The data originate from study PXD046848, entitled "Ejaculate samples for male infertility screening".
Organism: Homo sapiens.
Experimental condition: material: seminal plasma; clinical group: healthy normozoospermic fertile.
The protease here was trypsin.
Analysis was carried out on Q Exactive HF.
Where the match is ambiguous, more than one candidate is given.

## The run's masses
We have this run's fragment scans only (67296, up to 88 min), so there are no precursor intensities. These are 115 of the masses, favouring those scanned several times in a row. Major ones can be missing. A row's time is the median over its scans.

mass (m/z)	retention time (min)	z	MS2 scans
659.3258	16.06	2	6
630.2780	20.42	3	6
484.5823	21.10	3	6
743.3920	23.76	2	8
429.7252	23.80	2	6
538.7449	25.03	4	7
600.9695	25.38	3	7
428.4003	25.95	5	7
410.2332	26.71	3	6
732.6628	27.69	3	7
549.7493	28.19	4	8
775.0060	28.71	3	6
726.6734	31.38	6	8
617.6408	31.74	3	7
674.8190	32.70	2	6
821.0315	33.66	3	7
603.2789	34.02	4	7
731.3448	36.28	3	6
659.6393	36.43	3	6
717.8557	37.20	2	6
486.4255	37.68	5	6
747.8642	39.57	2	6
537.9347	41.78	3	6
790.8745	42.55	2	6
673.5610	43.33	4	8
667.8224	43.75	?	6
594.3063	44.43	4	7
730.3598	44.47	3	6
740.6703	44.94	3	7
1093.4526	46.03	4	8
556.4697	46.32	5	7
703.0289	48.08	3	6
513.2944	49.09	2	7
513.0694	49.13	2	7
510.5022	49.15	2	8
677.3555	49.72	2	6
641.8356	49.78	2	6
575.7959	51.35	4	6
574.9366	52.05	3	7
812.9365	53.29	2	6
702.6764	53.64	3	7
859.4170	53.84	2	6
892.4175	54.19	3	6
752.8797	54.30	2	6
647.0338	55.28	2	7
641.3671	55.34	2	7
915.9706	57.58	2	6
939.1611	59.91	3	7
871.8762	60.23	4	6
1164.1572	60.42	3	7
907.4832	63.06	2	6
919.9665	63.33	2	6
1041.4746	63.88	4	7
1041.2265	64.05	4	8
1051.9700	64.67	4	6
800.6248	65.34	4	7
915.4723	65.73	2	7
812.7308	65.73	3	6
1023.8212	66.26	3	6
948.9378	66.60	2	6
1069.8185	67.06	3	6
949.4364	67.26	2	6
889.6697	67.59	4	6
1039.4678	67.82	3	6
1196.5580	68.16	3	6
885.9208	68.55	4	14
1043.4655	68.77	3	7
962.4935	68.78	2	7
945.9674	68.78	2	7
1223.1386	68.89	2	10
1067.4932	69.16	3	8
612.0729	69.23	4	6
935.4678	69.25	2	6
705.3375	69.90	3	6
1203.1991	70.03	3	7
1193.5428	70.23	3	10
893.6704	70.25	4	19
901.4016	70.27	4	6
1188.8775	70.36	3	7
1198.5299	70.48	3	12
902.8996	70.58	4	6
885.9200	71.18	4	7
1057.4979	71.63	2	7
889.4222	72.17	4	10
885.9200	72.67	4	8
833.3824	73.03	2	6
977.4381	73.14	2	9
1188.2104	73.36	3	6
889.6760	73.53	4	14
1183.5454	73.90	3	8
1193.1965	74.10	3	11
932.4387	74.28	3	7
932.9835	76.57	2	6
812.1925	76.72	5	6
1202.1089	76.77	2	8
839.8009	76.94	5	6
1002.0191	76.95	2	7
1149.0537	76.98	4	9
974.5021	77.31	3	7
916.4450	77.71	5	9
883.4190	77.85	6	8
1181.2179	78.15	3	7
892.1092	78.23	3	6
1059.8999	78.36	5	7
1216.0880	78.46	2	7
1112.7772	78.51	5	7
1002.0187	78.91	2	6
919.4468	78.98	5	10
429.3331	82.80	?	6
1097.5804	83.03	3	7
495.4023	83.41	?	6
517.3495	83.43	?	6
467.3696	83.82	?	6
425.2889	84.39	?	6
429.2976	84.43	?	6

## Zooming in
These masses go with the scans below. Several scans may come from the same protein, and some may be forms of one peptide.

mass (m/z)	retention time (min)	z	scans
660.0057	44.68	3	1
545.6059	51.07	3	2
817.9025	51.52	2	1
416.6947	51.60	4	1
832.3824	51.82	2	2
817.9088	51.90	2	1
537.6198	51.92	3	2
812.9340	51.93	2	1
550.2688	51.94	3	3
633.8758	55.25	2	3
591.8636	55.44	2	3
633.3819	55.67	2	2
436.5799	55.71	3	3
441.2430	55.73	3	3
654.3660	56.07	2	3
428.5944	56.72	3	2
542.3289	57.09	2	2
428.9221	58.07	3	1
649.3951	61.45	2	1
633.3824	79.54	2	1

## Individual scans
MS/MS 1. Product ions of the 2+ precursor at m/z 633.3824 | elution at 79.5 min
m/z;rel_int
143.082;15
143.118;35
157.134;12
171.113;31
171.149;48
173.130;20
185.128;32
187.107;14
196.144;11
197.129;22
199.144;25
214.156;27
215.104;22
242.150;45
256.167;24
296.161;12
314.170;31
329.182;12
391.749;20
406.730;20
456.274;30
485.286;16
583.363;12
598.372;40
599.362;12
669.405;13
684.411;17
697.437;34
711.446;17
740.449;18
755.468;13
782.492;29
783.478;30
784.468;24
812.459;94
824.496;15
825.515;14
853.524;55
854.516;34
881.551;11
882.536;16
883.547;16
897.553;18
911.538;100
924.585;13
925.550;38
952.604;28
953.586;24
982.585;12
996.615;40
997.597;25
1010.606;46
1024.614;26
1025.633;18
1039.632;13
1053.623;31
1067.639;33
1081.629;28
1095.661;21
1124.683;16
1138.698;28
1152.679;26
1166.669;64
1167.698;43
Peak labels: nothing assigned
Possible identities: unassigned

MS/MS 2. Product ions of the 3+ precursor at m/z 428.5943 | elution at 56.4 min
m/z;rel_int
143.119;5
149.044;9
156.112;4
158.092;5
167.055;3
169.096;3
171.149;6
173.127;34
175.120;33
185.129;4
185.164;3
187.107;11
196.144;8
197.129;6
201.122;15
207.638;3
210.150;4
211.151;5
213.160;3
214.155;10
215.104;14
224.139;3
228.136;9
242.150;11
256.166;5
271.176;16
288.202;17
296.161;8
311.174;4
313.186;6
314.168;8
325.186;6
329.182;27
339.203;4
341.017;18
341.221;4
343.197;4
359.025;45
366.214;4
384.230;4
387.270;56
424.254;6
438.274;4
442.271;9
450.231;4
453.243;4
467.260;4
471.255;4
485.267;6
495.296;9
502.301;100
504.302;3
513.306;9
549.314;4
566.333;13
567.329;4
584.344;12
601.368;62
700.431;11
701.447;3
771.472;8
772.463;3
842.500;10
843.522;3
Peak labels:
* 175.120 = y(1) +R
* 288.202 = y(2) +I
* 387.270 = y(3) +V
* 502.301 = y(4) +D
* 601.368 = y(5) +V
* 700.431 = y(6) +V
* 771.472 = y(7) +A
* 842.500 = y(8) +A
* 201.122 = b(2) +TV
* 329.182 = b(3) +Q
* 442.271 = b(4) +I
* 513.306 = b(5) +A
* 584.344 = b(6) +A
* 158.092 = y(1)-NH3
* 271.176 = y(2)-NH3
* 485.267 = y(4)-NH3
* 311.174 = b(3)-H2O
* 424.254 = b(4)-H2O
* 495.296 = b(5)-H2O
* 566.333 = b(6)-H2O
* 173.127 = a(2)
* 185.129 = int. IA
* 185.164 = int. VI-CO
* 187.107 = int. VD-CO
* 213.160 = int. VI
* 214.155 = int. QI-CO
* 215.104 = int. VD
* 228.136 = int. VQ
* 242.150 = int. QI
* 256.166 = int. IAA
* 313.186 = int. QIA
* 341.221 = int. VQI
Possible identities:
* TVQIAAVVDVIR | 99%

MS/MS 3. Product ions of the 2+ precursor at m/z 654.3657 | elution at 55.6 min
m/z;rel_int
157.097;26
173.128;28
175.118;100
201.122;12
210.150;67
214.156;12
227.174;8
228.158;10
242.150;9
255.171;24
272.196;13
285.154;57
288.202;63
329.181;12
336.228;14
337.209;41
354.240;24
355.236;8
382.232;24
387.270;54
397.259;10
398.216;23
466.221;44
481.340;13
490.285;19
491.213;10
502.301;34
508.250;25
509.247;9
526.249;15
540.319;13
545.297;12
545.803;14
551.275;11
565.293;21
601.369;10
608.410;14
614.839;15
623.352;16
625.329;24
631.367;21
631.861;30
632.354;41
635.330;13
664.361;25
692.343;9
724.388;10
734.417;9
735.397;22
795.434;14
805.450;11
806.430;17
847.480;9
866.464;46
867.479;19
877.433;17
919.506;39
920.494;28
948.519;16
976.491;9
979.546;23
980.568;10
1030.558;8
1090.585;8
Against scan 2, this peptide measures about 23.96 Da heavier. Recurring here: scan 2's b(2), b(3), y(1), y(2) and y(3). Shifted by that mass: scan 2's y(4) to 526.249, y(5) to 625.329, y(6) to 724.388, y(7) to 795.434, y(8) to 866.464.
Peak labels:
* 175.118 = y(1) +R
* 288.202 = y(2) +I
* 387.270 = y(3) +V
* 526.249 = y(4) +D[Cation:Al]
* 625.329 = y(5) +V
* 724.388 = y(6) +V
* 795.434 = y(7) +A
* 398.216 = y(7)++
* 866.464 = y(8) +A
* 979.546 = y(9) +I
* 201.122 = b(2) +TV
* 329.181 = b(3) +Q
* 508.250 = y(4)-H2O
* 1090.585 = y(10)-NH3
* 545.297 = y(10)-H2O++
* 173.128 = a(2)
* 242.150 = int. AAV
* 545.803 = y(10)-H2O++ 13C
Possible identities:
* TVQIAAVVDVIR with an aluminium ion in place of three protons (+23.958 Da) (unlocalised) | 90%

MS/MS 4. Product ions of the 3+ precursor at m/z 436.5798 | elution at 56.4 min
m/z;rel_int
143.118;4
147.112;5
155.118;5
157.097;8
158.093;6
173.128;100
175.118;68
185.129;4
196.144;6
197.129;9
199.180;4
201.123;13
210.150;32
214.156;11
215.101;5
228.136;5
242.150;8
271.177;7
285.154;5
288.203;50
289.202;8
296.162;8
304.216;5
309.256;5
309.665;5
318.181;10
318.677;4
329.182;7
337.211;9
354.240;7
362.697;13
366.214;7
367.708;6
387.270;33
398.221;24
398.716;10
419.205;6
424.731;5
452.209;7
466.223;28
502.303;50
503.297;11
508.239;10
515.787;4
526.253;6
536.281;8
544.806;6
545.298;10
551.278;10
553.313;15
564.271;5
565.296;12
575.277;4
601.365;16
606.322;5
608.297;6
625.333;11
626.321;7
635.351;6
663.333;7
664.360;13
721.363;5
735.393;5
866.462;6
Same neutral mass as scan 3, in a different charge state. Recurring here: that scan's b(3), y(1), y(2), y(3), y(4), y(5), y(7)++ and y(8).
Peak labels:
* 175.118 = y(1) +R
* 288.203 = y(2) +I
* 387.270 = y(3) +V
* 526.253 = y(4) +D[Cation:Al]
* 625.333 = y(5) +V
* 362.697 = y(6)++ +V
* 398.221 = y(7)++ +A
* 866.462 = y(8) +A
* 201.123 = b(2) +TV
* 329.182 = b(3) +Q
* 158.093 = y(1)-NH3
* 271.177 = y(2)-NH3
* 508.239 = y(4)-H2O
* 608.297 = y(5)-NH3
* 424.731 = y(8)-H2O++
* 545.298 = y(10)-H2O++
* 173.128 = a(2)
* 185.129 = int. IA
* 214.156 = int. QI-CO
* 228.136 = int. VQ
* 242.150 = int. QI
Possible identities:
* TVQIAAVVDVIR, carrying an aluminium ion in place of three protons (+23.958 Da) at an undetermined site | 90%

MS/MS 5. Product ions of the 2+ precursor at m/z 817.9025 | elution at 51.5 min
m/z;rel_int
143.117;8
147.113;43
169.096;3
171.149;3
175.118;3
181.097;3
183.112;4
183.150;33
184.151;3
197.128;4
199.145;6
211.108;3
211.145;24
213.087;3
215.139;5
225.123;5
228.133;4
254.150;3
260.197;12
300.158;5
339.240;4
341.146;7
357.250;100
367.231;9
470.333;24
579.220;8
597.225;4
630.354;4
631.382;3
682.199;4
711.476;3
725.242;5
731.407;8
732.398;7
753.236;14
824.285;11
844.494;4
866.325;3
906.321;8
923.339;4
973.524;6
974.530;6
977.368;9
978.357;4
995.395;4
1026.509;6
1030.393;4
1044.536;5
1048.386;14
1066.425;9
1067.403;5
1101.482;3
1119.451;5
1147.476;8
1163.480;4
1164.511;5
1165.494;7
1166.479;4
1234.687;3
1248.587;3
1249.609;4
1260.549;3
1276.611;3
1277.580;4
Peak labels:
* 147.113 = y(1) +K
* 260.197 = y(2) +I
* 357.250 = y(3) +P
* 470.333 = y(4) +I
* 711.476 = y(7) +AAV
* 300.158 = b(3) +ELG
* 1066.425 = b(10)
* 1165.494 = b(11) +V
* 339.240 = y(3)-H2O
* 1044.536 = y(10)-H2O
* 225.123 = b(2)-H2O
* 906.321 = b(8)-H2O
* 977.368 = b(9)-H2O
* 1048.386 = b(10)-H2O
* 1147.476 = b(11)-H2O
* 1260.549 = b(12)-H2O
* 215.139 = a(2)
* 183.150 = int. IP-CO
* 211.145 = int. IP
Possible identities:
* ELGIC[Carbamidomethyl]PDDAAVIPIK, carrying an aluminium ion in place of three protons (+23.958 Da) at an undetermined site | 90%

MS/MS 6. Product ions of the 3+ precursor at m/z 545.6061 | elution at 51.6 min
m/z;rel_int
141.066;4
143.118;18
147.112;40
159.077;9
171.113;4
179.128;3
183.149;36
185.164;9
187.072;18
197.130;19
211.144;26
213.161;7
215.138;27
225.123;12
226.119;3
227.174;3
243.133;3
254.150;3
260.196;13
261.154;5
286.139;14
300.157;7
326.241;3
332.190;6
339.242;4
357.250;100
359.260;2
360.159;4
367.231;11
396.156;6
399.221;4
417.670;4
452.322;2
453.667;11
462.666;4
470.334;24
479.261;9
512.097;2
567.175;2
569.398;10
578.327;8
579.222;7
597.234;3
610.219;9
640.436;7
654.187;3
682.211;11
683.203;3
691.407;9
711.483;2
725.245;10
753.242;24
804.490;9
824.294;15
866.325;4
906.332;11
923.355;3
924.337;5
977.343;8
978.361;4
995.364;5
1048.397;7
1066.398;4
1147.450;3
The same neutral mass as scan 5, in a different charge state and at about the same time. Recurring here: that scan's b(3), y(1), y(2), y(3), y(4) and y(7).
Peak labels:
* 147.112 = y(1) +K
* 260.196 = y(2) +I
* 357.250 = y(3) +P
* 179.128 = y(3)++
* 470.334 = y(4) +I
* 569.398 = y(5) +V
* 640.436 = y(6) +A
* 711.483 = y(7) +A
* 243.133 = b(2) +EL
* 300.157 = b(3) +G
* 924.337 = b(8)
* 995.364 = b(9) +A
* 1066.398 = b(10) +A
* 452.322 = y(4)-H2O
* 225.123 = b(2)-H2O
* 906.332 = b(8)-H2O
* 977.343 = b(9)-H2O
* 1048.397 = b(10)-H2O
* 1147.450 = b(11)-H2O
* 215.138 = a(2)
* 143.118 = int. LG-CO
* 159.077 = int. DA-CO
* 171.113 = int. LG
* 183.149 = int. IP-CO
* 185.164 = int. VI-CO
* 187.072 = int. DA
* 211.144 = int. IP
* 213.161 = int. VI
* 512.097 = int. C[Carbamidomethyl]PD[Cation:Al]D
Possible identities:
* ELGIC[Carbamidomethyl]PDDAAVIPIK with an aluminium ion in place of three protons (+23.958 Da) (unlocalised) | 90%

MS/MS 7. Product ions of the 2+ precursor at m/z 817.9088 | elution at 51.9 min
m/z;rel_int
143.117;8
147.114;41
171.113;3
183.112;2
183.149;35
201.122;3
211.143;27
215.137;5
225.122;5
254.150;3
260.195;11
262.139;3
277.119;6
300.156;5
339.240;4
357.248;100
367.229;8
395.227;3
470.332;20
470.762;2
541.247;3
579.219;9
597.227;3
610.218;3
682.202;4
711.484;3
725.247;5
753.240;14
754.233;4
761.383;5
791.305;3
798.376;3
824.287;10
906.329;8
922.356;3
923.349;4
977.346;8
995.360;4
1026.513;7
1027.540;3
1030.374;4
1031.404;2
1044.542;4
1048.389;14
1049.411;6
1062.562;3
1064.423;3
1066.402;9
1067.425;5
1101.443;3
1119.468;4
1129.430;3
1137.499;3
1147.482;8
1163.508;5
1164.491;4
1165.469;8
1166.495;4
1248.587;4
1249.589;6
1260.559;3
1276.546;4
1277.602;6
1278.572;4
Same neutral mass as scan 6, in a different charge state and at about the same time. Shared peaks include that scan's b(3), b(9), b(10), y(1), y(2), y(3), y(4) and y(7).
Peak labels:
* 147.114 = y(1) +K
* 260.195 = y(2) +I
* 357.248 = y(3) +P
* 470.332 = y(4) +I
* 711.484 = y(7) +AAV
* 1062.562 = y(10) +PD[Cation:Al]D
* 300.156 = b(3) +ELG
* 995.360 = b(9)
* 1066.402 = b(10) +A
* 1165.469 = b(11) +V
* 1278.572 = b(12) +I
* 339.240 = y(3)-H2O
* 1044.542 = y(10)-H2O
* 225.122 = b(2)-H2O
* 395.227 = b(4)-H2O
* 791.305 = b(7)-H2O
* 906.329 = b(8)-H2O
* 977.346 = b(9)-H2O
* 1048.389 = b(10)-H2O
* 1147.482 = b(11)-H2O
* 1260.559 = b(12)-H2O
* 215.137 = a(2)
* 143.117 = int. LG-CO
* 171.113 = int. LG
* 183.149 = int. IP-CO
* 211.143 = int. IP
Possible identities:
* ELGIC[Carbamidomethyl]PDDAAVIPIK + an aluminium ion in place of three protons (+23.958 Da) (site open) | 90%

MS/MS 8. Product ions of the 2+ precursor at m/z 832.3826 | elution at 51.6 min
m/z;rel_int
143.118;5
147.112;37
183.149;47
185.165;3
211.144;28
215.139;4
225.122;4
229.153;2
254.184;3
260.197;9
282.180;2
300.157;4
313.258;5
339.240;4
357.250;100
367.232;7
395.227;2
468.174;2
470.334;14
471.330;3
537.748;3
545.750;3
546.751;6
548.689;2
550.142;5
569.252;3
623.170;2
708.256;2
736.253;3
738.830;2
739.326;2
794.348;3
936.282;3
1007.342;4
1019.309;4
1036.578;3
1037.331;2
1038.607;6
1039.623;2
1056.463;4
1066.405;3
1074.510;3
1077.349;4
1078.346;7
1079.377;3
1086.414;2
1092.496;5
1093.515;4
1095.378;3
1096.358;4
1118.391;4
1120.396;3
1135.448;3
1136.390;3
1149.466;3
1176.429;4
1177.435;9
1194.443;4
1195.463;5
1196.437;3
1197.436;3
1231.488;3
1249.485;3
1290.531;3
Peak labels:
* 147.112 = y(1) +K
* 260.197 = y(2) +I
* 357.250 = y(3) +P
* 470.334 = y(4) +I
* 300.157 = b(3) +ELG
* 1095.378 = b(10)
* 1194.443 = b(11) +V
* 339.240 = y(3)-H2O
* 537.748 = y(10)-NH3++
* 225.122 = b(2)-H2O
* 395.227 = b(4)-H2O
* 1077.349 = b(10)-H2O
* 1176.429 = b(11)-H2O
* 215.139 = a(2)
* 183.149 = int. IP-CO
* 211.144 = int. IP
Possible identities:
* ELGIC[Carbamidomethyl]PDDAAVIPIK with an iron(III) ion in place of three protons (+52.911 Da); the site is not settled | 40%
* another sequence or form | 60%

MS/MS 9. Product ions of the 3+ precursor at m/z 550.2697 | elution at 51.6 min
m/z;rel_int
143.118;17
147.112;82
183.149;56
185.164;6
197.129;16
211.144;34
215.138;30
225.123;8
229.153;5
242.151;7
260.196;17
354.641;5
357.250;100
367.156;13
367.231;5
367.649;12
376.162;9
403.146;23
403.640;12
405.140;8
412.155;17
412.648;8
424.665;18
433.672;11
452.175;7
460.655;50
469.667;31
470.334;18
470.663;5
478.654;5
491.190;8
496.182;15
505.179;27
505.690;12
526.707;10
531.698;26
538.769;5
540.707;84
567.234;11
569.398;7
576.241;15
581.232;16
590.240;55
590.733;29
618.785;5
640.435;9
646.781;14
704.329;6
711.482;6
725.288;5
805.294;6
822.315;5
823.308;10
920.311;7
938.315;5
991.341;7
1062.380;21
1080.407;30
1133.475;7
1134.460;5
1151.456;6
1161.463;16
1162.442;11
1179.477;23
Compared with scan 7, this peptide measures about 13.98 Da heavier. Shared peaks include that scan's y(1), y(2), y(3), y(4) and y(7). Moved by the same mass: that scan's b(10) to 1080.407, b(11) to 1179.477.
Peak labels:
* 147.112 = y(1) +K
* 260.196 = y(2) +I
* 357.250 = y(3) +P
* 470.334 = y(4) +I
* 569.398 = y(5) +V
* 640.435 = y(6) +A
* 711.482 = y(7) +A
* 538.769 = y(10)++ +PD[Cation:Ca]D
* 618.785 = y(11)++ +C[Carbamidomethyl]
* 823.308 = b(7)
* 938.315 = b(8) +D
* 1080.407 = b(10) +AA
* 1179.477 = b(11) +V
* 225.123 = b(2)-H2O
* 805.294 = b(7)-H2O
* 920.311 = b(8)-H2O
* 991.341 = b(9)-H2O
* 1062.380 = b(10)-H2O
* 1161.463 = b(11)-H2O
* 215.138 = a(2)
* 242.151 = int. AAV
Possible identities:
* ELGIC[Carbamidomethyl]PDDAAVIPIK with a calcium ion in place of two protons (+37.947 Da) (unlocalised) | 90%

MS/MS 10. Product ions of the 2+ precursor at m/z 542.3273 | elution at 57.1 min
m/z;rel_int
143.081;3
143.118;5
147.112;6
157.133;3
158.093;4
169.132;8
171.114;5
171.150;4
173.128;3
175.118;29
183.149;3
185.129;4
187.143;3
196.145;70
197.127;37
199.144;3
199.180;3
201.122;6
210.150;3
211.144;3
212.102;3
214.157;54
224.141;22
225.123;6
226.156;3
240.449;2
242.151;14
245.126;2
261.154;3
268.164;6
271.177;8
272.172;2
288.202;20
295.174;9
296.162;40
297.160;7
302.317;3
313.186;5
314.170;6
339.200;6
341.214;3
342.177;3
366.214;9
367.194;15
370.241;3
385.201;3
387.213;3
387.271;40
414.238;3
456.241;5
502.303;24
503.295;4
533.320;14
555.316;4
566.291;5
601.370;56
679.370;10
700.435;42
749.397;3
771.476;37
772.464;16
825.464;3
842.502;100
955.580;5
Against scan 2, this peptide measures about 200.12 Da lighter. Recurring here: that scan's y(1), y(2), y(3), y(4), y(5), y(6), y(7) and y(8). Moved by the same mass: scan 2's b(4) to 242.151 (b(2) here), b(5) to 313.186 (b(3) here).
Peak labels:
* 175.118 = y(1) +R
* 288.202 = y(2) +I
* 387.271 = y(3) +V
* 502.303 = y(4) +D
* 601.370 = y(5) +V
* 700.435 = y(6) +V
* 771.476 = y(7) +A
* 842.502 = y(8) +A
* 955.580 = y(9) +I
* 242.151 = b(2) +QI
* 313.186 = b(3) +A
* 158.093 = y(1)-NH3
* 271.177 = y(2)-NH3
* 370.241 = y(3)-NH3
* 224.141 = b(2)-H2O
* 225.123 = b(2)-NH3
* 295.174 = b(3)-H2O
* 296.162 = b(3)-NH3
* 366.214 = b(4)-H2O
* 367.194 = b(4)-NH3
* 679.370 = b(7)-H2O
* 214.157 = a(2)
* 533.320 = parent-H2O++
* 143.081 = int. AA
* 143.118 = int. AV-CO
* 157.133 = int. IA-CO
* 171.114 = int. AV
* 171.150 = int. VV-CO
* 185.129 = int. IA
* 199.144 = int. VV
* 314.170 = int. VVD
Possible identities:
* QIAAVVDVIR | 99%

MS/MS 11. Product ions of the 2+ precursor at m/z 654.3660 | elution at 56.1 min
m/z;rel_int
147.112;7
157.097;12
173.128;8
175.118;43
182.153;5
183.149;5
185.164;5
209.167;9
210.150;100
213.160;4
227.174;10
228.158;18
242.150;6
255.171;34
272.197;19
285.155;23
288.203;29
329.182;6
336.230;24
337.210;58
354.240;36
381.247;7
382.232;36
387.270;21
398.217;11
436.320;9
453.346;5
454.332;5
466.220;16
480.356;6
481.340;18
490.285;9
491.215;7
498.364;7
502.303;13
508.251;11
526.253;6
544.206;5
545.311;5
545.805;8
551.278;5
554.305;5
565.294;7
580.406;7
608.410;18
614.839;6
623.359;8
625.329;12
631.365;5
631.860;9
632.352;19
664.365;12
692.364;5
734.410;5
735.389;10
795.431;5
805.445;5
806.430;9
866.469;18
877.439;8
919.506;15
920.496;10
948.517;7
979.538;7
The same neutral mass as scan 4, at another charge and at about the same time. The peaks in common include scan 4's b(3), y(1), y(2), y(3), y(4), y(5), y(7)++ and y(8).
Peak labels:
* 175.118 = y(1) +R
* 288.203 = y(2) +I
* 387.270 = y(3) +V
* 526.253 = y(4) +D[Cation:Al]
* 625.329 = y(5) +V
* 795.431 = y(7) +AV
* 398.217 = y(7)++
* 866.469 = y(8) +A
* 979.538 = y(9) +I
* 490.285 = y(9)++
* 554.305 = y(10)++ +Q
* 329.182 = b(3) +TVQ
* 508.251 = y(4)-H2O
* 545.311 = y(10)-H2O++
* 545.805 = y(10)-NH3++
* 173.128 = a(2)
* 242.150 = int. AAV
Possible identities:
* TVQIAAVVDVIR with an aluminium ion in place of three protons (+23.958 Da); the site is not settled | 90%

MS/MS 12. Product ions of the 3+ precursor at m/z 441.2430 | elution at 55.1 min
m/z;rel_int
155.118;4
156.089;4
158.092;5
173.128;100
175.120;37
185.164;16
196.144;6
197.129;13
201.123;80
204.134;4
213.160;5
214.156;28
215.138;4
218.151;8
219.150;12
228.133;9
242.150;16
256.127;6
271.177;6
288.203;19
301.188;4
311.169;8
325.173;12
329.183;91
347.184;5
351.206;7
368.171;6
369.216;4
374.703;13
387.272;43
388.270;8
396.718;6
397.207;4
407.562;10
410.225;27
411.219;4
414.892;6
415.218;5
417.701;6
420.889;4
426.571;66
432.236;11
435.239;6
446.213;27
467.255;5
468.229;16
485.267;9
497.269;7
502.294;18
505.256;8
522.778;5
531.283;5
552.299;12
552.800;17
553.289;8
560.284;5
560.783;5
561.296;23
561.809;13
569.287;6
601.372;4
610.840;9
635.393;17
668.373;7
Peak labels: nothing assigned
Possible identities: no confident match

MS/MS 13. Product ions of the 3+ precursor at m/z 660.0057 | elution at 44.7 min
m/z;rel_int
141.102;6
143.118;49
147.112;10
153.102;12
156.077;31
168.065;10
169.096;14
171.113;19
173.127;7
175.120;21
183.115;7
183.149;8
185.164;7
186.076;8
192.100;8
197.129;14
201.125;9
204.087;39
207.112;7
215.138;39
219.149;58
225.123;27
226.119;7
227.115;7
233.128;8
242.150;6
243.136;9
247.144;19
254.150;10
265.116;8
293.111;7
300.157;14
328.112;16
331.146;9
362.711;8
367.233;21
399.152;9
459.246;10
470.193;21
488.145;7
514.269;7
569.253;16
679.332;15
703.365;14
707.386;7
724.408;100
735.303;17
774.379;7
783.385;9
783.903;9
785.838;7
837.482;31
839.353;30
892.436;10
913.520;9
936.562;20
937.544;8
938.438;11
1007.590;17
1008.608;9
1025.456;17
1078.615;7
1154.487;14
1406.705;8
Peak labels:
* 175.120 = y(1) +R
* 514.269 = y(4) +KN[Ammonia-loss]N
* 724.408 = y(6) +PI
* 362.711 = y(6)++
* 837.482 = y(7) +I
* 936.562 = y(8) +V
* 1007.590 = y(9) +A
* 1078.615 = y(10) +A
* 703.365 = y(13)++ +PDD
* 783.385 = y(14)++ +C[Carbamidomethyl]
* 243.136 = b(2) +EL
* 300.157 = b(3) +G
* 707.386 = y(6)-NH3
* 774.379 = y(14)-H2O++
* 225.123 = b(2)-H2O
* 215.138 = a(2)
* 242.150 = int. AAV
* 328.112 = int. PDD
* 399.152 = int. PDDA
* 488.145 = int. C[Carbamidomethyl]PDD
* 569.253 = int. PDDAAV
Possible identities:
* ELGIC[Carbamidomethyl]PDDAAVIPIKN[Ammonia-loss]NR | 35%
* ELGIC[Carbamidomethyl]PDDAAVIPIKNN[Ammonia-loss]R | 35%
* another sequence or form | 30%
Same sequence; the site is what is uncertain.

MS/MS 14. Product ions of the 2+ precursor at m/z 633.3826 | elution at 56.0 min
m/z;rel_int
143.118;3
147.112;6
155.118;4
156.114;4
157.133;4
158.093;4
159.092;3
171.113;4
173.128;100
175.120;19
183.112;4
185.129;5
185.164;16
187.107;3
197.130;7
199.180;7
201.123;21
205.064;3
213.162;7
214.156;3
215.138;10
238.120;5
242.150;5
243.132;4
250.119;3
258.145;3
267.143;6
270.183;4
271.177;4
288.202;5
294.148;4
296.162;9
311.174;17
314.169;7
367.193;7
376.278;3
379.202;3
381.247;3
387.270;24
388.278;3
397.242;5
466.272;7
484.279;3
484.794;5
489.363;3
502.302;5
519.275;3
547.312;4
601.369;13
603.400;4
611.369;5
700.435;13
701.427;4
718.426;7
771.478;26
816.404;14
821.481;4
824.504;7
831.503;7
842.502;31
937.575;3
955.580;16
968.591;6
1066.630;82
Relative to scan 2, the neutral mass is about 18.01 Da lighter. Recurring here: scan 2's y(1), y(2), y(3), y(4), y(5), y(6), y(7) and y(8). Moved by the same mass: scan 2's b(2) to 183.112, b(3) to 311.174.
Peak labels:
* 175.120 = y(1) +R
* 288.202 = y(2) +I
* 387.270 = y(3) +V
* 502.302 = y(4) +D
* 601.369 = y(5) +V
* 700.435 = y(6) +V
* 771.478 = y(7) +A
* 842.502 = y(8) +A
* 955.580 = y(9) +I
* 183.112 = b(2) +T[Dehydrated]V
* 311.174 = b(3) +Q
* 158.093 = y(1)-NH3
* 271.177 = y(2)-NH3
* 484.279 = y(4)-H2O
* 824.504 = y(8)-H2O
* 937.575 = y(9)-H2O
* 1066.630 = y(10)-NH3
* 294.148 = b(3)-NH3
* 155.118 = a(2)
* 143.118 = int. AV-CO
* 157.133 = int. IA-CO
* 171.113 = int. AV
* 185.129 = int. IA
* 185.164 = int. VI-CO
* 213.162 = int. VI
* 214.156 = int. QI-CO
* 242.150 = int. QI
* 270.183 = int. AVV
* 314.169 = int. VVD
Possible identities:
* T[Dehydrated]VQIAAVVDVIR | 80%
* another sequence or form | 20%

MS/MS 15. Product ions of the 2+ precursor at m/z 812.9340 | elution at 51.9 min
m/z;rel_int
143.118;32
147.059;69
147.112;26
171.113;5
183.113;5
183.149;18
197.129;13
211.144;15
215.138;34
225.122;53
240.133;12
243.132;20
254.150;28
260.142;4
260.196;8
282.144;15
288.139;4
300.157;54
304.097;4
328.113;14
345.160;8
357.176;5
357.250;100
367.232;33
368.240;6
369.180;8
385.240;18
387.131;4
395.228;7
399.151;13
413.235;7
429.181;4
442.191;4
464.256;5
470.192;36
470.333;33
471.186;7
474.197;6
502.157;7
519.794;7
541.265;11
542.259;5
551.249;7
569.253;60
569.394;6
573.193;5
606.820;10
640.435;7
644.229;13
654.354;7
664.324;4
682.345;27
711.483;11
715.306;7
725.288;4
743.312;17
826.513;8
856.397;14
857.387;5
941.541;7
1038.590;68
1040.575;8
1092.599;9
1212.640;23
Against scan 5, the neutral mass is about 9.94 Da lighter. The peaks in common include that scan's b(3), y(1), y(2), y(3), y(4) and y(7).
Peak labels:
* 147.112 = y(1) +K
* 260.196 = y(2) +I
* 357.250 = y(3) +P
* 470.333 = y(4) +I
* 569.394 = y(5) +V
* 640.435 = y(6) +A
* 711.483 = y(7) +A
* 826.513 = y(8) +D
* 941.541 = y(9) +D
* 1038.590 = y(10) +P
* 519.794 = y(10)++
* 1212.640 = y(11) +C[Propionamide]
* 606.820 = y(11)++
* 243.132 = b(2) +EL
* 300.157 = b(3) +G
* 413.235 = b(4) +I
* 654.354 = y(12)-H2O++
* 225.122 = b(2)-H2O
* 282.144 = b(3)-H2O
* 395.228 = b(4)-H2O
* 215.138 = a(2)
* 143.118 = int. LG-CO
* 171.113 = int. LG
* 183.149 = int. IP-CO
* 211.144 = int. IP
* 260.142 = int. IC[Propionamide]-CO
* 288.139 = int. IC[Propionamide]
* 328.113 = int. PDD
* 345.160 = int. GIC[Propionamide]
* 357.176 = int. DAAV
* 387.131 = int. C[Propionamide]PD
* 399.151 = int. PDDA
* 470.192 = int. PDDAA
* 502.157 = int. C[Propionamide]PDD
* 569.253 = int. PDDAAV
Possible identities:
* ELGIC[Propionamide]PDDAAVIPIK | 90%

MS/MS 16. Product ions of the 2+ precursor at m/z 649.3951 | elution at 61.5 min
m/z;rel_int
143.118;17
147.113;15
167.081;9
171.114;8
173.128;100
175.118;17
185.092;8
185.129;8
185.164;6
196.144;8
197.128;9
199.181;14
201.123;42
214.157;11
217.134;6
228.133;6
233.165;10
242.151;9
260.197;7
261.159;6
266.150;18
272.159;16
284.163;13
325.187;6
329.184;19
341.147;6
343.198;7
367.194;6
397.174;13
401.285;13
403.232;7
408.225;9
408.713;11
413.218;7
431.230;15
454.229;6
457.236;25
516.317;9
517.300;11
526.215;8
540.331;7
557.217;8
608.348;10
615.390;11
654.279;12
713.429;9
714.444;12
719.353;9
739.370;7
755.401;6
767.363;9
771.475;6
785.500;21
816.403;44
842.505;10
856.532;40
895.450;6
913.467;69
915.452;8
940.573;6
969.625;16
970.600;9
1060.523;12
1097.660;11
Peak labels: nothing assigned
Possible identities: none found

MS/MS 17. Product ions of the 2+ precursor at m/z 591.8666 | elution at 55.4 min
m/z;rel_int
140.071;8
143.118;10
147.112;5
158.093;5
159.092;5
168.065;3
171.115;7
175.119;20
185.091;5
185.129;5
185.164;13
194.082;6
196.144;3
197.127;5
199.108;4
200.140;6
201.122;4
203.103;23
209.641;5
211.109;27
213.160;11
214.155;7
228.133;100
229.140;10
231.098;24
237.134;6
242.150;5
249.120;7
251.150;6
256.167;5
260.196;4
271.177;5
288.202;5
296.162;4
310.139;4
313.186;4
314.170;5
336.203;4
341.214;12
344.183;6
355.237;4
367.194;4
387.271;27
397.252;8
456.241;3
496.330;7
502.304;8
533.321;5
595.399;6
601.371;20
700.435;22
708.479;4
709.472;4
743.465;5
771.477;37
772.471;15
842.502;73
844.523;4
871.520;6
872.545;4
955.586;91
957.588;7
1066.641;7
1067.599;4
Against scan 10, the neutral mass is about 99.08 Da heavier. The peaks in common include that scan's y(2), y(3), y(4), y(5), y(6), y(7), y(8) and y(9).
Peak labels:
* 175.119 = y(1) +R
* 288.202 = y(2) +I
* 387.271 = y(3) +V
* 502.304 = y(4) +D
* 601.371 = y(5) +V
* 700.435 = y(6) +V
* 771.477 = y(7) +A
* 842.502 = y(8) +A
* 955.586 = y(9) +I
* 228.133 = b(2) +VQ
* 341.214 = b(3) +I
* 158.093 = y(1)-NH3
* 271.177 = y(2)-NH3
* 1066.641 = y(10)-NH3
* 533.321 = y(10)-H2O++
* 211.109 = b(2)-NH3
* 200.140 = a(2)
* 185.129 = int. IA
* 185.164 = int. VI-CO
* 213.160 = int. VI
* 214.155 = int. QI-CO
* 242.150 = int. QI
* 256.167 = int. IAA
* 313.186 = int. QIA
* 314.170 = int. VVD
Possible identities:
* VQIAAVVDVIR | 99%

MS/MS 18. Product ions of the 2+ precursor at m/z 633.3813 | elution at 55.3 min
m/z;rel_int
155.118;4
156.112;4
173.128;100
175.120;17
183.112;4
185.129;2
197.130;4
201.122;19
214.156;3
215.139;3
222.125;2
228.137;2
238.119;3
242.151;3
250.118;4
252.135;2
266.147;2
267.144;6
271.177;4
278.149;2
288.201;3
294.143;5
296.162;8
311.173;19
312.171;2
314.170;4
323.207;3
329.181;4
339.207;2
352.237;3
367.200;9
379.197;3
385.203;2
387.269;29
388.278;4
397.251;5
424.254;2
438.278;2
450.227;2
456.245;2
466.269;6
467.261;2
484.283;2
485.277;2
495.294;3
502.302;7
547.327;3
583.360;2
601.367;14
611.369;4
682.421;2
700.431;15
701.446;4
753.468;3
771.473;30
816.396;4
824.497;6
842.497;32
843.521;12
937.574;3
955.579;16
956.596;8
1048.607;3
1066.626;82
Peak labels:
* 175.120 = y(1) +R
* 288.201 = y(2) +I
* 387.269 = y(3) +V
* 502.302 = y(4) +D
* 601.367 = y(5) +V
* 700.431 = y(6) +V
* 771.473 = y(7) +A
* 842.497 = y(8) +A
* 955.579 = y(9) +I
* 183.112 = b(2) +T[Dehydrated]V
* 311.173 = b(3) +Q
* 424.254 = b(4) +I
* 495.294 = b(5) +A
* 271.177 = y(2)-NH3
* 484.283 = y(4)-H2O
* 485.277 = y(4)-NH3
* 583.360 = y(5)-H2O
* 682.421 = y(6)-H2O
* 753.468 = y(7)-H2O
* 824.497 = y(8)-H2O
* 937.574 = y(9)-H2O
* 1066.626 = y(10)-NH3
* 294.143 = b(3)-NH3
* 155.118 = a(2)
* 185.129 = int. IA
* 214.156 = int. QI-CO
* 242.151 = int. QI
* 314.170 = int. VVD
Possible identities:
* T[Dehydrated]VQIAAVVDVIR | 45%
* another sequence or form | 55%

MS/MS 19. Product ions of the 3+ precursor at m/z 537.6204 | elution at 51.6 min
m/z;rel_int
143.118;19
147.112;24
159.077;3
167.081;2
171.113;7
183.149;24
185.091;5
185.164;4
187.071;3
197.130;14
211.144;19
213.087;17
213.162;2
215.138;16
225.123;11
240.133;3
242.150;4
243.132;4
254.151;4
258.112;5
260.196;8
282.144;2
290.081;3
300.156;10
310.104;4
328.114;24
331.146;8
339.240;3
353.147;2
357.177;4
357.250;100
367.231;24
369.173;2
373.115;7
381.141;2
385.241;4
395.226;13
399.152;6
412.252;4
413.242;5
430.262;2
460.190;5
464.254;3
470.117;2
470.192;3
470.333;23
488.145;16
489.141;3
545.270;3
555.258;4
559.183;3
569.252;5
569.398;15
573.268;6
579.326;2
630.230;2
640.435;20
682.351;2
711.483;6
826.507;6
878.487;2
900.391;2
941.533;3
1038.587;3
Compared with scan 15, this peptide measures about 14.01 Da lighter. The peaks in common include that scan's y(3), y(4), y(5), y(6), y(7), y(8), y(9) and y(10).
Peak labels:
* 147.112 = y(1) +K
* 260.196 = y(2) +I
* 357.250 = y(3) +P
* 470.333 = y(4) +I
* 569.398 = y(5) +V
* 640.435 = y(6) +A
* 711.483 = y(7) +A
* 826.507 = y(8) +D
* 941.533 = y(9) +D
* 1038.587 = y(10) +P
* 243.132 = b(2) +EL
* 300.156 = b(3) +G
* 413.242 = b(4) +I
* 573.268 = b(5) +C[Carbamidomethyl]
* 900.391 = b(8) +PDD
* 339.240 = y(3)-H2O
* 225.123 = b(2)-H2O
* 282.144 = b(3)-H2O
* 395.226 = b(4)-H2O
* 555.258 = b(5)-H2O
* 215.138 = a(2)
* 143.118 = int. LG-CO
* 159.077 = int. DA-CO
* 171.113 = int. LG
* 183.149 = int. IP-CO
* 185.091 = int. PD-CO
* 185.164 = int. VI-CO
* 187.071 = int. DA
* 211.144 = int. IP
* 213.087 = int. PD
* 213.162 = int. VI
* 242.150 = int. AAV
* 328.114 = int. PDD
* 331.146 = int. GIC[Carbamidomethyl]
* 357.177 = int. DAAV
* 373.115 = int. C[Carbamidomethyl]PD
* 399.152 = int. PDDA
* 470.192 = int. PDDAA
* 488.145 = int. C[Carbamidomethyl]PDD
Possible identities:
* ELGIC[Carbamidomethyl]PDDAAVIPIK | 99%

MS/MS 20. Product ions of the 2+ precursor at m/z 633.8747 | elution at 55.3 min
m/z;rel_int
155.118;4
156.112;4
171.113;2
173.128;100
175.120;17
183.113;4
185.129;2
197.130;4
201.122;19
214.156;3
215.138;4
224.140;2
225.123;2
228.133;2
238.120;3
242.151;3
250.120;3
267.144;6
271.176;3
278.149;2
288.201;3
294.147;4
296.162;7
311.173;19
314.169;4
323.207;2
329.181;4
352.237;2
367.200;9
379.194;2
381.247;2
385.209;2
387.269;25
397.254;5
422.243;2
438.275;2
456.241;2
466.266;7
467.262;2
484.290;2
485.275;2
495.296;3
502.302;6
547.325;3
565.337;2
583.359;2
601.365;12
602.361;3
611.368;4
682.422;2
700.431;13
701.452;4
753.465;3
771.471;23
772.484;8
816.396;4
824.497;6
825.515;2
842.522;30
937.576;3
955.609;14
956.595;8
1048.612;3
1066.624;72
Against scan 2, this peptide measures about 17.03 Da lighter. Shared peaks include that scan's b(2), y(1), y(2), y(3), y(4), y(5), y(6) and y(7).
Peak labels:
* 175.120 = y(1) +R
* 288.201 = y(2) +I
* 387.269 = y(3) +V
* 502.302 = y(4) +D
* 601.365 = y(5) +V
* 700.431 = y(6) +V
* 771.471 = y(7) +A
* 842.522 = y(8) +A
* 955.609 = y(9) +I
* 1066.624 = y(10) +Q[Ammonia-loss]
* 583.359 = y(11)++ +V
* 201.122 = b(2) +TV
* 271.176 = y(2)-NH3
* 484.290 = y(4)-H2O
* 485.275 = y(4)-NH3
* 682.422 = y(6)-H2O
* 753.465 = y(7)-H2O
* 824.497 = y(8)-H2O
* 937.576 = y(9)-H2O
* 1048.612 = y(10)-H2O
* 183.113 = b(2)-H2O
* 294.147 = b(3)-H2O
* 173.128 = a(2)
* 171.113 = int. AV
* 185.129 = int. IA
* 197.130 = int. Q[Ammonia-loss]I-CO
* 225.123 = int. Q[Ammonia-loss]I
* 242.151 = int. AAV
* 296.162 = int. Q[Ammonia-loss]IA
* 314.169 = int. VVD
* 367.200 = int. Q[Ammonia-loss]IAA
* 385.209 = int. AVVD
Possible identities:
* TVQ[Ammonia-loss]IAAVVDVIR | 65%
* another sequence or form | 35%

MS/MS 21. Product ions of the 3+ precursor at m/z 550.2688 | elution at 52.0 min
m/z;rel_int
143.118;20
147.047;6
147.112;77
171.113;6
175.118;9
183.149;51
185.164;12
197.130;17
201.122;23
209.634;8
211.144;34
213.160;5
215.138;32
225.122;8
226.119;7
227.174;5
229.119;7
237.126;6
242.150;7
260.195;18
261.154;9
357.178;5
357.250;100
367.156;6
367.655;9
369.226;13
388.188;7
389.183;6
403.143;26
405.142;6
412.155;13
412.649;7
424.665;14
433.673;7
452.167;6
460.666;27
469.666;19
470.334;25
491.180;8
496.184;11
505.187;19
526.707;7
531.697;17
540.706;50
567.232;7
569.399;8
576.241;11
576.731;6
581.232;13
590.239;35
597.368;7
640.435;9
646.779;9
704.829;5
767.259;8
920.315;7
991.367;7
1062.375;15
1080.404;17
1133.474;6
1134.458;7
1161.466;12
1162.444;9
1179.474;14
Peak labels:
* 147.112 = y(1) +K
* 260.195 = y(2) +I
* 357.250 = y(3) +P
* 470.334 = y(4) +I
* 569.399 = y(5) +V
* 640.435 = y(6) +A
* 1080.404 = b(10)
* 1179.474 = b(11) +V
* 920.315 = b(8)-H2O
* 991.367 = b(9)-H2O
* 1062.375 = b(10)-H2O
* 1161.466 = b(11)-H2O
* 242.150 = int. AAV
* 357.178 = int. DAAV
Possible identities:
* ELGIC[Carbamidomethyl]PDDAAVIPIK, carrying a calcium ion in place of two protons (+37.947 Da) at an undetermined site | 40%
* another sequence or form | 60%

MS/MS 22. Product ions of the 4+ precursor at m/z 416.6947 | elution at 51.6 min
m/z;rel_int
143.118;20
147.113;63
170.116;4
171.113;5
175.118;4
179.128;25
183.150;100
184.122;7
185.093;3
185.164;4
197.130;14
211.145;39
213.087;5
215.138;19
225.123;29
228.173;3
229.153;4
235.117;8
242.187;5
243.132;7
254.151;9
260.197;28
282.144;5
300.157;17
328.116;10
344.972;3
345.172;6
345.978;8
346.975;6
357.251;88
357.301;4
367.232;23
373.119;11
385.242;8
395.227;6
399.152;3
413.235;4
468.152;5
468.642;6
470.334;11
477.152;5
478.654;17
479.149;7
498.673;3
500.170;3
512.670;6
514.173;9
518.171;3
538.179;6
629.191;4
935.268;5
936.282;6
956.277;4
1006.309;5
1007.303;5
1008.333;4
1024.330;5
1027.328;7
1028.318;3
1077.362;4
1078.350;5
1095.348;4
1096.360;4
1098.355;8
Against scan 19, the neutral mass is about 52.91 Da heavier. The peaks in common include scan 19's b(2), b(3), b(4), y(1), y(2), y(3) and y(4).
Peak labels:
* 147.113 = y(1) +K
* 260.197 = y(2) +I
* 357.251 = y(3) +P
* 179.128 = y(3)++
* 470.334 = y(4) +I
* 243.132 = b(2) +EL
* 300.157 = b(3) +G
* 413.235 = b(4) +I
* 1024.330 = b(9)
* 1095.348 = b(10) +A
* 242.187 = y(2)-H2O
* 225.123 = b(2)-H2O
* 282.144 = b(3)-H2O
* 395.227 = b(4)-H2O
* 935.268 = b(8)-H2O
* 1006.309 = b(9)-H2O
* 1077.362 = b(10)-H2O
* 215.138 = a(2)
* 385.242 = a(4)
* 143.118 = int. LG-CO
* 171.113 = int. LG
* 183.150 = int. IP-CO
* 211.145 = int. IP
* 1007.303 = b(9)-H2O 13C
* 1096.360 = b(10) 13C
Possible identities:
* ELGIC[Carbamidomethyl]PDDAAVIPIK and an iron(III) ion in place of three protons (+52.911 Da), position not fixed by the fragments | 90%

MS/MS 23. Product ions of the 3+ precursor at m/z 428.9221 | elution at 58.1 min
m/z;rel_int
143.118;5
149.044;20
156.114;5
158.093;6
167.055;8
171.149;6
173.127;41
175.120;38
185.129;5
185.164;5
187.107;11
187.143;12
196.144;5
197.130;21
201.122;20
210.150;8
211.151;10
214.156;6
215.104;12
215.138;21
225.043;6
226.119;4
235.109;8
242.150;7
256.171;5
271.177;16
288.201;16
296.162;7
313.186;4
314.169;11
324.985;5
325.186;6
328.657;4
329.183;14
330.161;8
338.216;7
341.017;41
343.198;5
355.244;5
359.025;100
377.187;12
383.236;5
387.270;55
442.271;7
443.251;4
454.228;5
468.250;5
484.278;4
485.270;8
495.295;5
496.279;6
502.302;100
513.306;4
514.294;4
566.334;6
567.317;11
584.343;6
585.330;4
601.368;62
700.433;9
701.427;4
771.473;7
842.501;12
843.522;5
Peak labels:
* 175.120 = y(1) +R
* 288.201 = y(2) +I
* 387.270 = y(3) +V
* 502.302 = y(4) +D
* 601.368 = y(5) +V
* 700.433 = y(6) +V
* 771.473 = y(7) +A
* 842.501 = y(8) +A
* 201.122 = b(2) +TV
* 330.161 = b(3) +Q[Deamidated]
* 443.251 = b(4) +I
* 514.294 = b(5) +A
* 585.330 = b(6) +A
* 158.093 = y(1)-NH3
* 271.177 = y(2)-NH3
* 484.278 = y(4)-H2O
* 485.270 = y(4)-NH3
* 584.343 = y(5)-NH3
* 496.279 = b(5)-H2O
* 567.317 = b(6)-H2O
* 173.127 = a(2)
* 185.129 = int. IA
* 187.107 = int. VD-CO
* 215.104 = int. VD
* 242.150 = int. AAV
* 314.169 = int. Q[Deamidated]IA
Possible identities:
* TVQ[Deamidated]IAAVVDVIR | 45%
* TVQIAAVVDVIR with an M+1 precursor | 40%
* another sequence or form | 15%
The 1 Da shift has two readings: isotope or deamidation.

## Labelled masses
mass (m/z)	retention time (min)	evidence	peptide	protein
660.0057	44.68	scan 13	ELGIC[Carbamidomethyl]PDDAAVIPIKN[Ammonia-loss]NR (only a guess)	PIP, if the peptide is right
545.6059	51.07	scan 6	ELGIC[Carbamidomethyl]PDDAAVIPIK with an aluminium ion in place of three protons (+23.958 Da); the site is not settled	PIP
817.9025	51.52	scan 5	ELGIC[Carbamidomethyl]PDDAAVIPIK plus an aluminium ion in place of three protons (+23.958 Da), site not determined	PIP
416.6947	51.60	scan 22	ELGIC[Carbamidomethyl]PDDAAVIPIK, carrying an iron(III) ion in place of three protons (+52.911 Da) at an undetermined site	PIP
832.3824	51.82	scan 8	ELGIC[Carbamidomethyl]PDDAAVIPIK and an iron(III) ion in place of three protons (+52.911 Da), position not fixed by the fragments (only a guess)	PIP, if the peptide is right
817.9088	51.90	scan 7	ELGIC[Carbamidomethyl]PDDAAVIPIK with an aluminium ion in place of three protons (+23.958 Da); the site is not settled	PIP
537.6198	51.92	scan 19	ELGIC[Carbamidomethyl]PDDAAVIPIK	PIP
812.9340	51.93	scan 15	ELGIC[Propionamide]PDDAAVIPIK	PIP
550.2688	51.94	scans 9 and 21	ELGIC[Carbamidomethyl]PDDAAVIPIK, carrying a calcium ion in place of two protons (+37.947 Da) at an undetermined site	PIP
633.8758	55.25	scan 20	TVQ[Ammonia-loss]IAAVVDVIR (uncertain)	PIP, if the peptide is right
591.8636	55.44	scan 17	VQIAAVVDVIR	PIP
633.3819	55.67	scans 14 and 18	T[Dehydrated]VQIAAVVDVIR (uncertain)	PIP, if the peptide is right
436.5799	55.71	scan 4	TVQIAAVVDVIR, carrying an aluminium ion in place of three protons (+23.958 Da) at an undetermined site	PIP
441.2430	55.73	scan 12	no label	-
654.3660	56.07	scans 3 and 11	TVQIAAVVDVIR and an aluminium ion in place of three protons (+23.958 Da), position not fixed by the fragments	PIP
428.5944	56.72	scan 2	TVQIAAVVDVIR	PIP
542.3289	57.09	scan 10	QIAAVVDVIR	PIP
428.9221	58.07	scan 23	TVQ[Deamidated]IAAVVDVIR (uncertain)	PIP
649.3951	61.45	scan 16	no label	-
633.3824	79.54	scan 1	no label	-

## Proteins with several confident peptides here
- Scans 2, 3, 4, 5, 6, 7, 9, 10, 11, 15, 17, 19, 22 and 23: 4 peptides of Prolactin-inducible protein (PIP, P12273). These scans cover residues 107-133 of its 146 residues. Scans 8, 13, 14, 18, 20 and 21 may belong here too.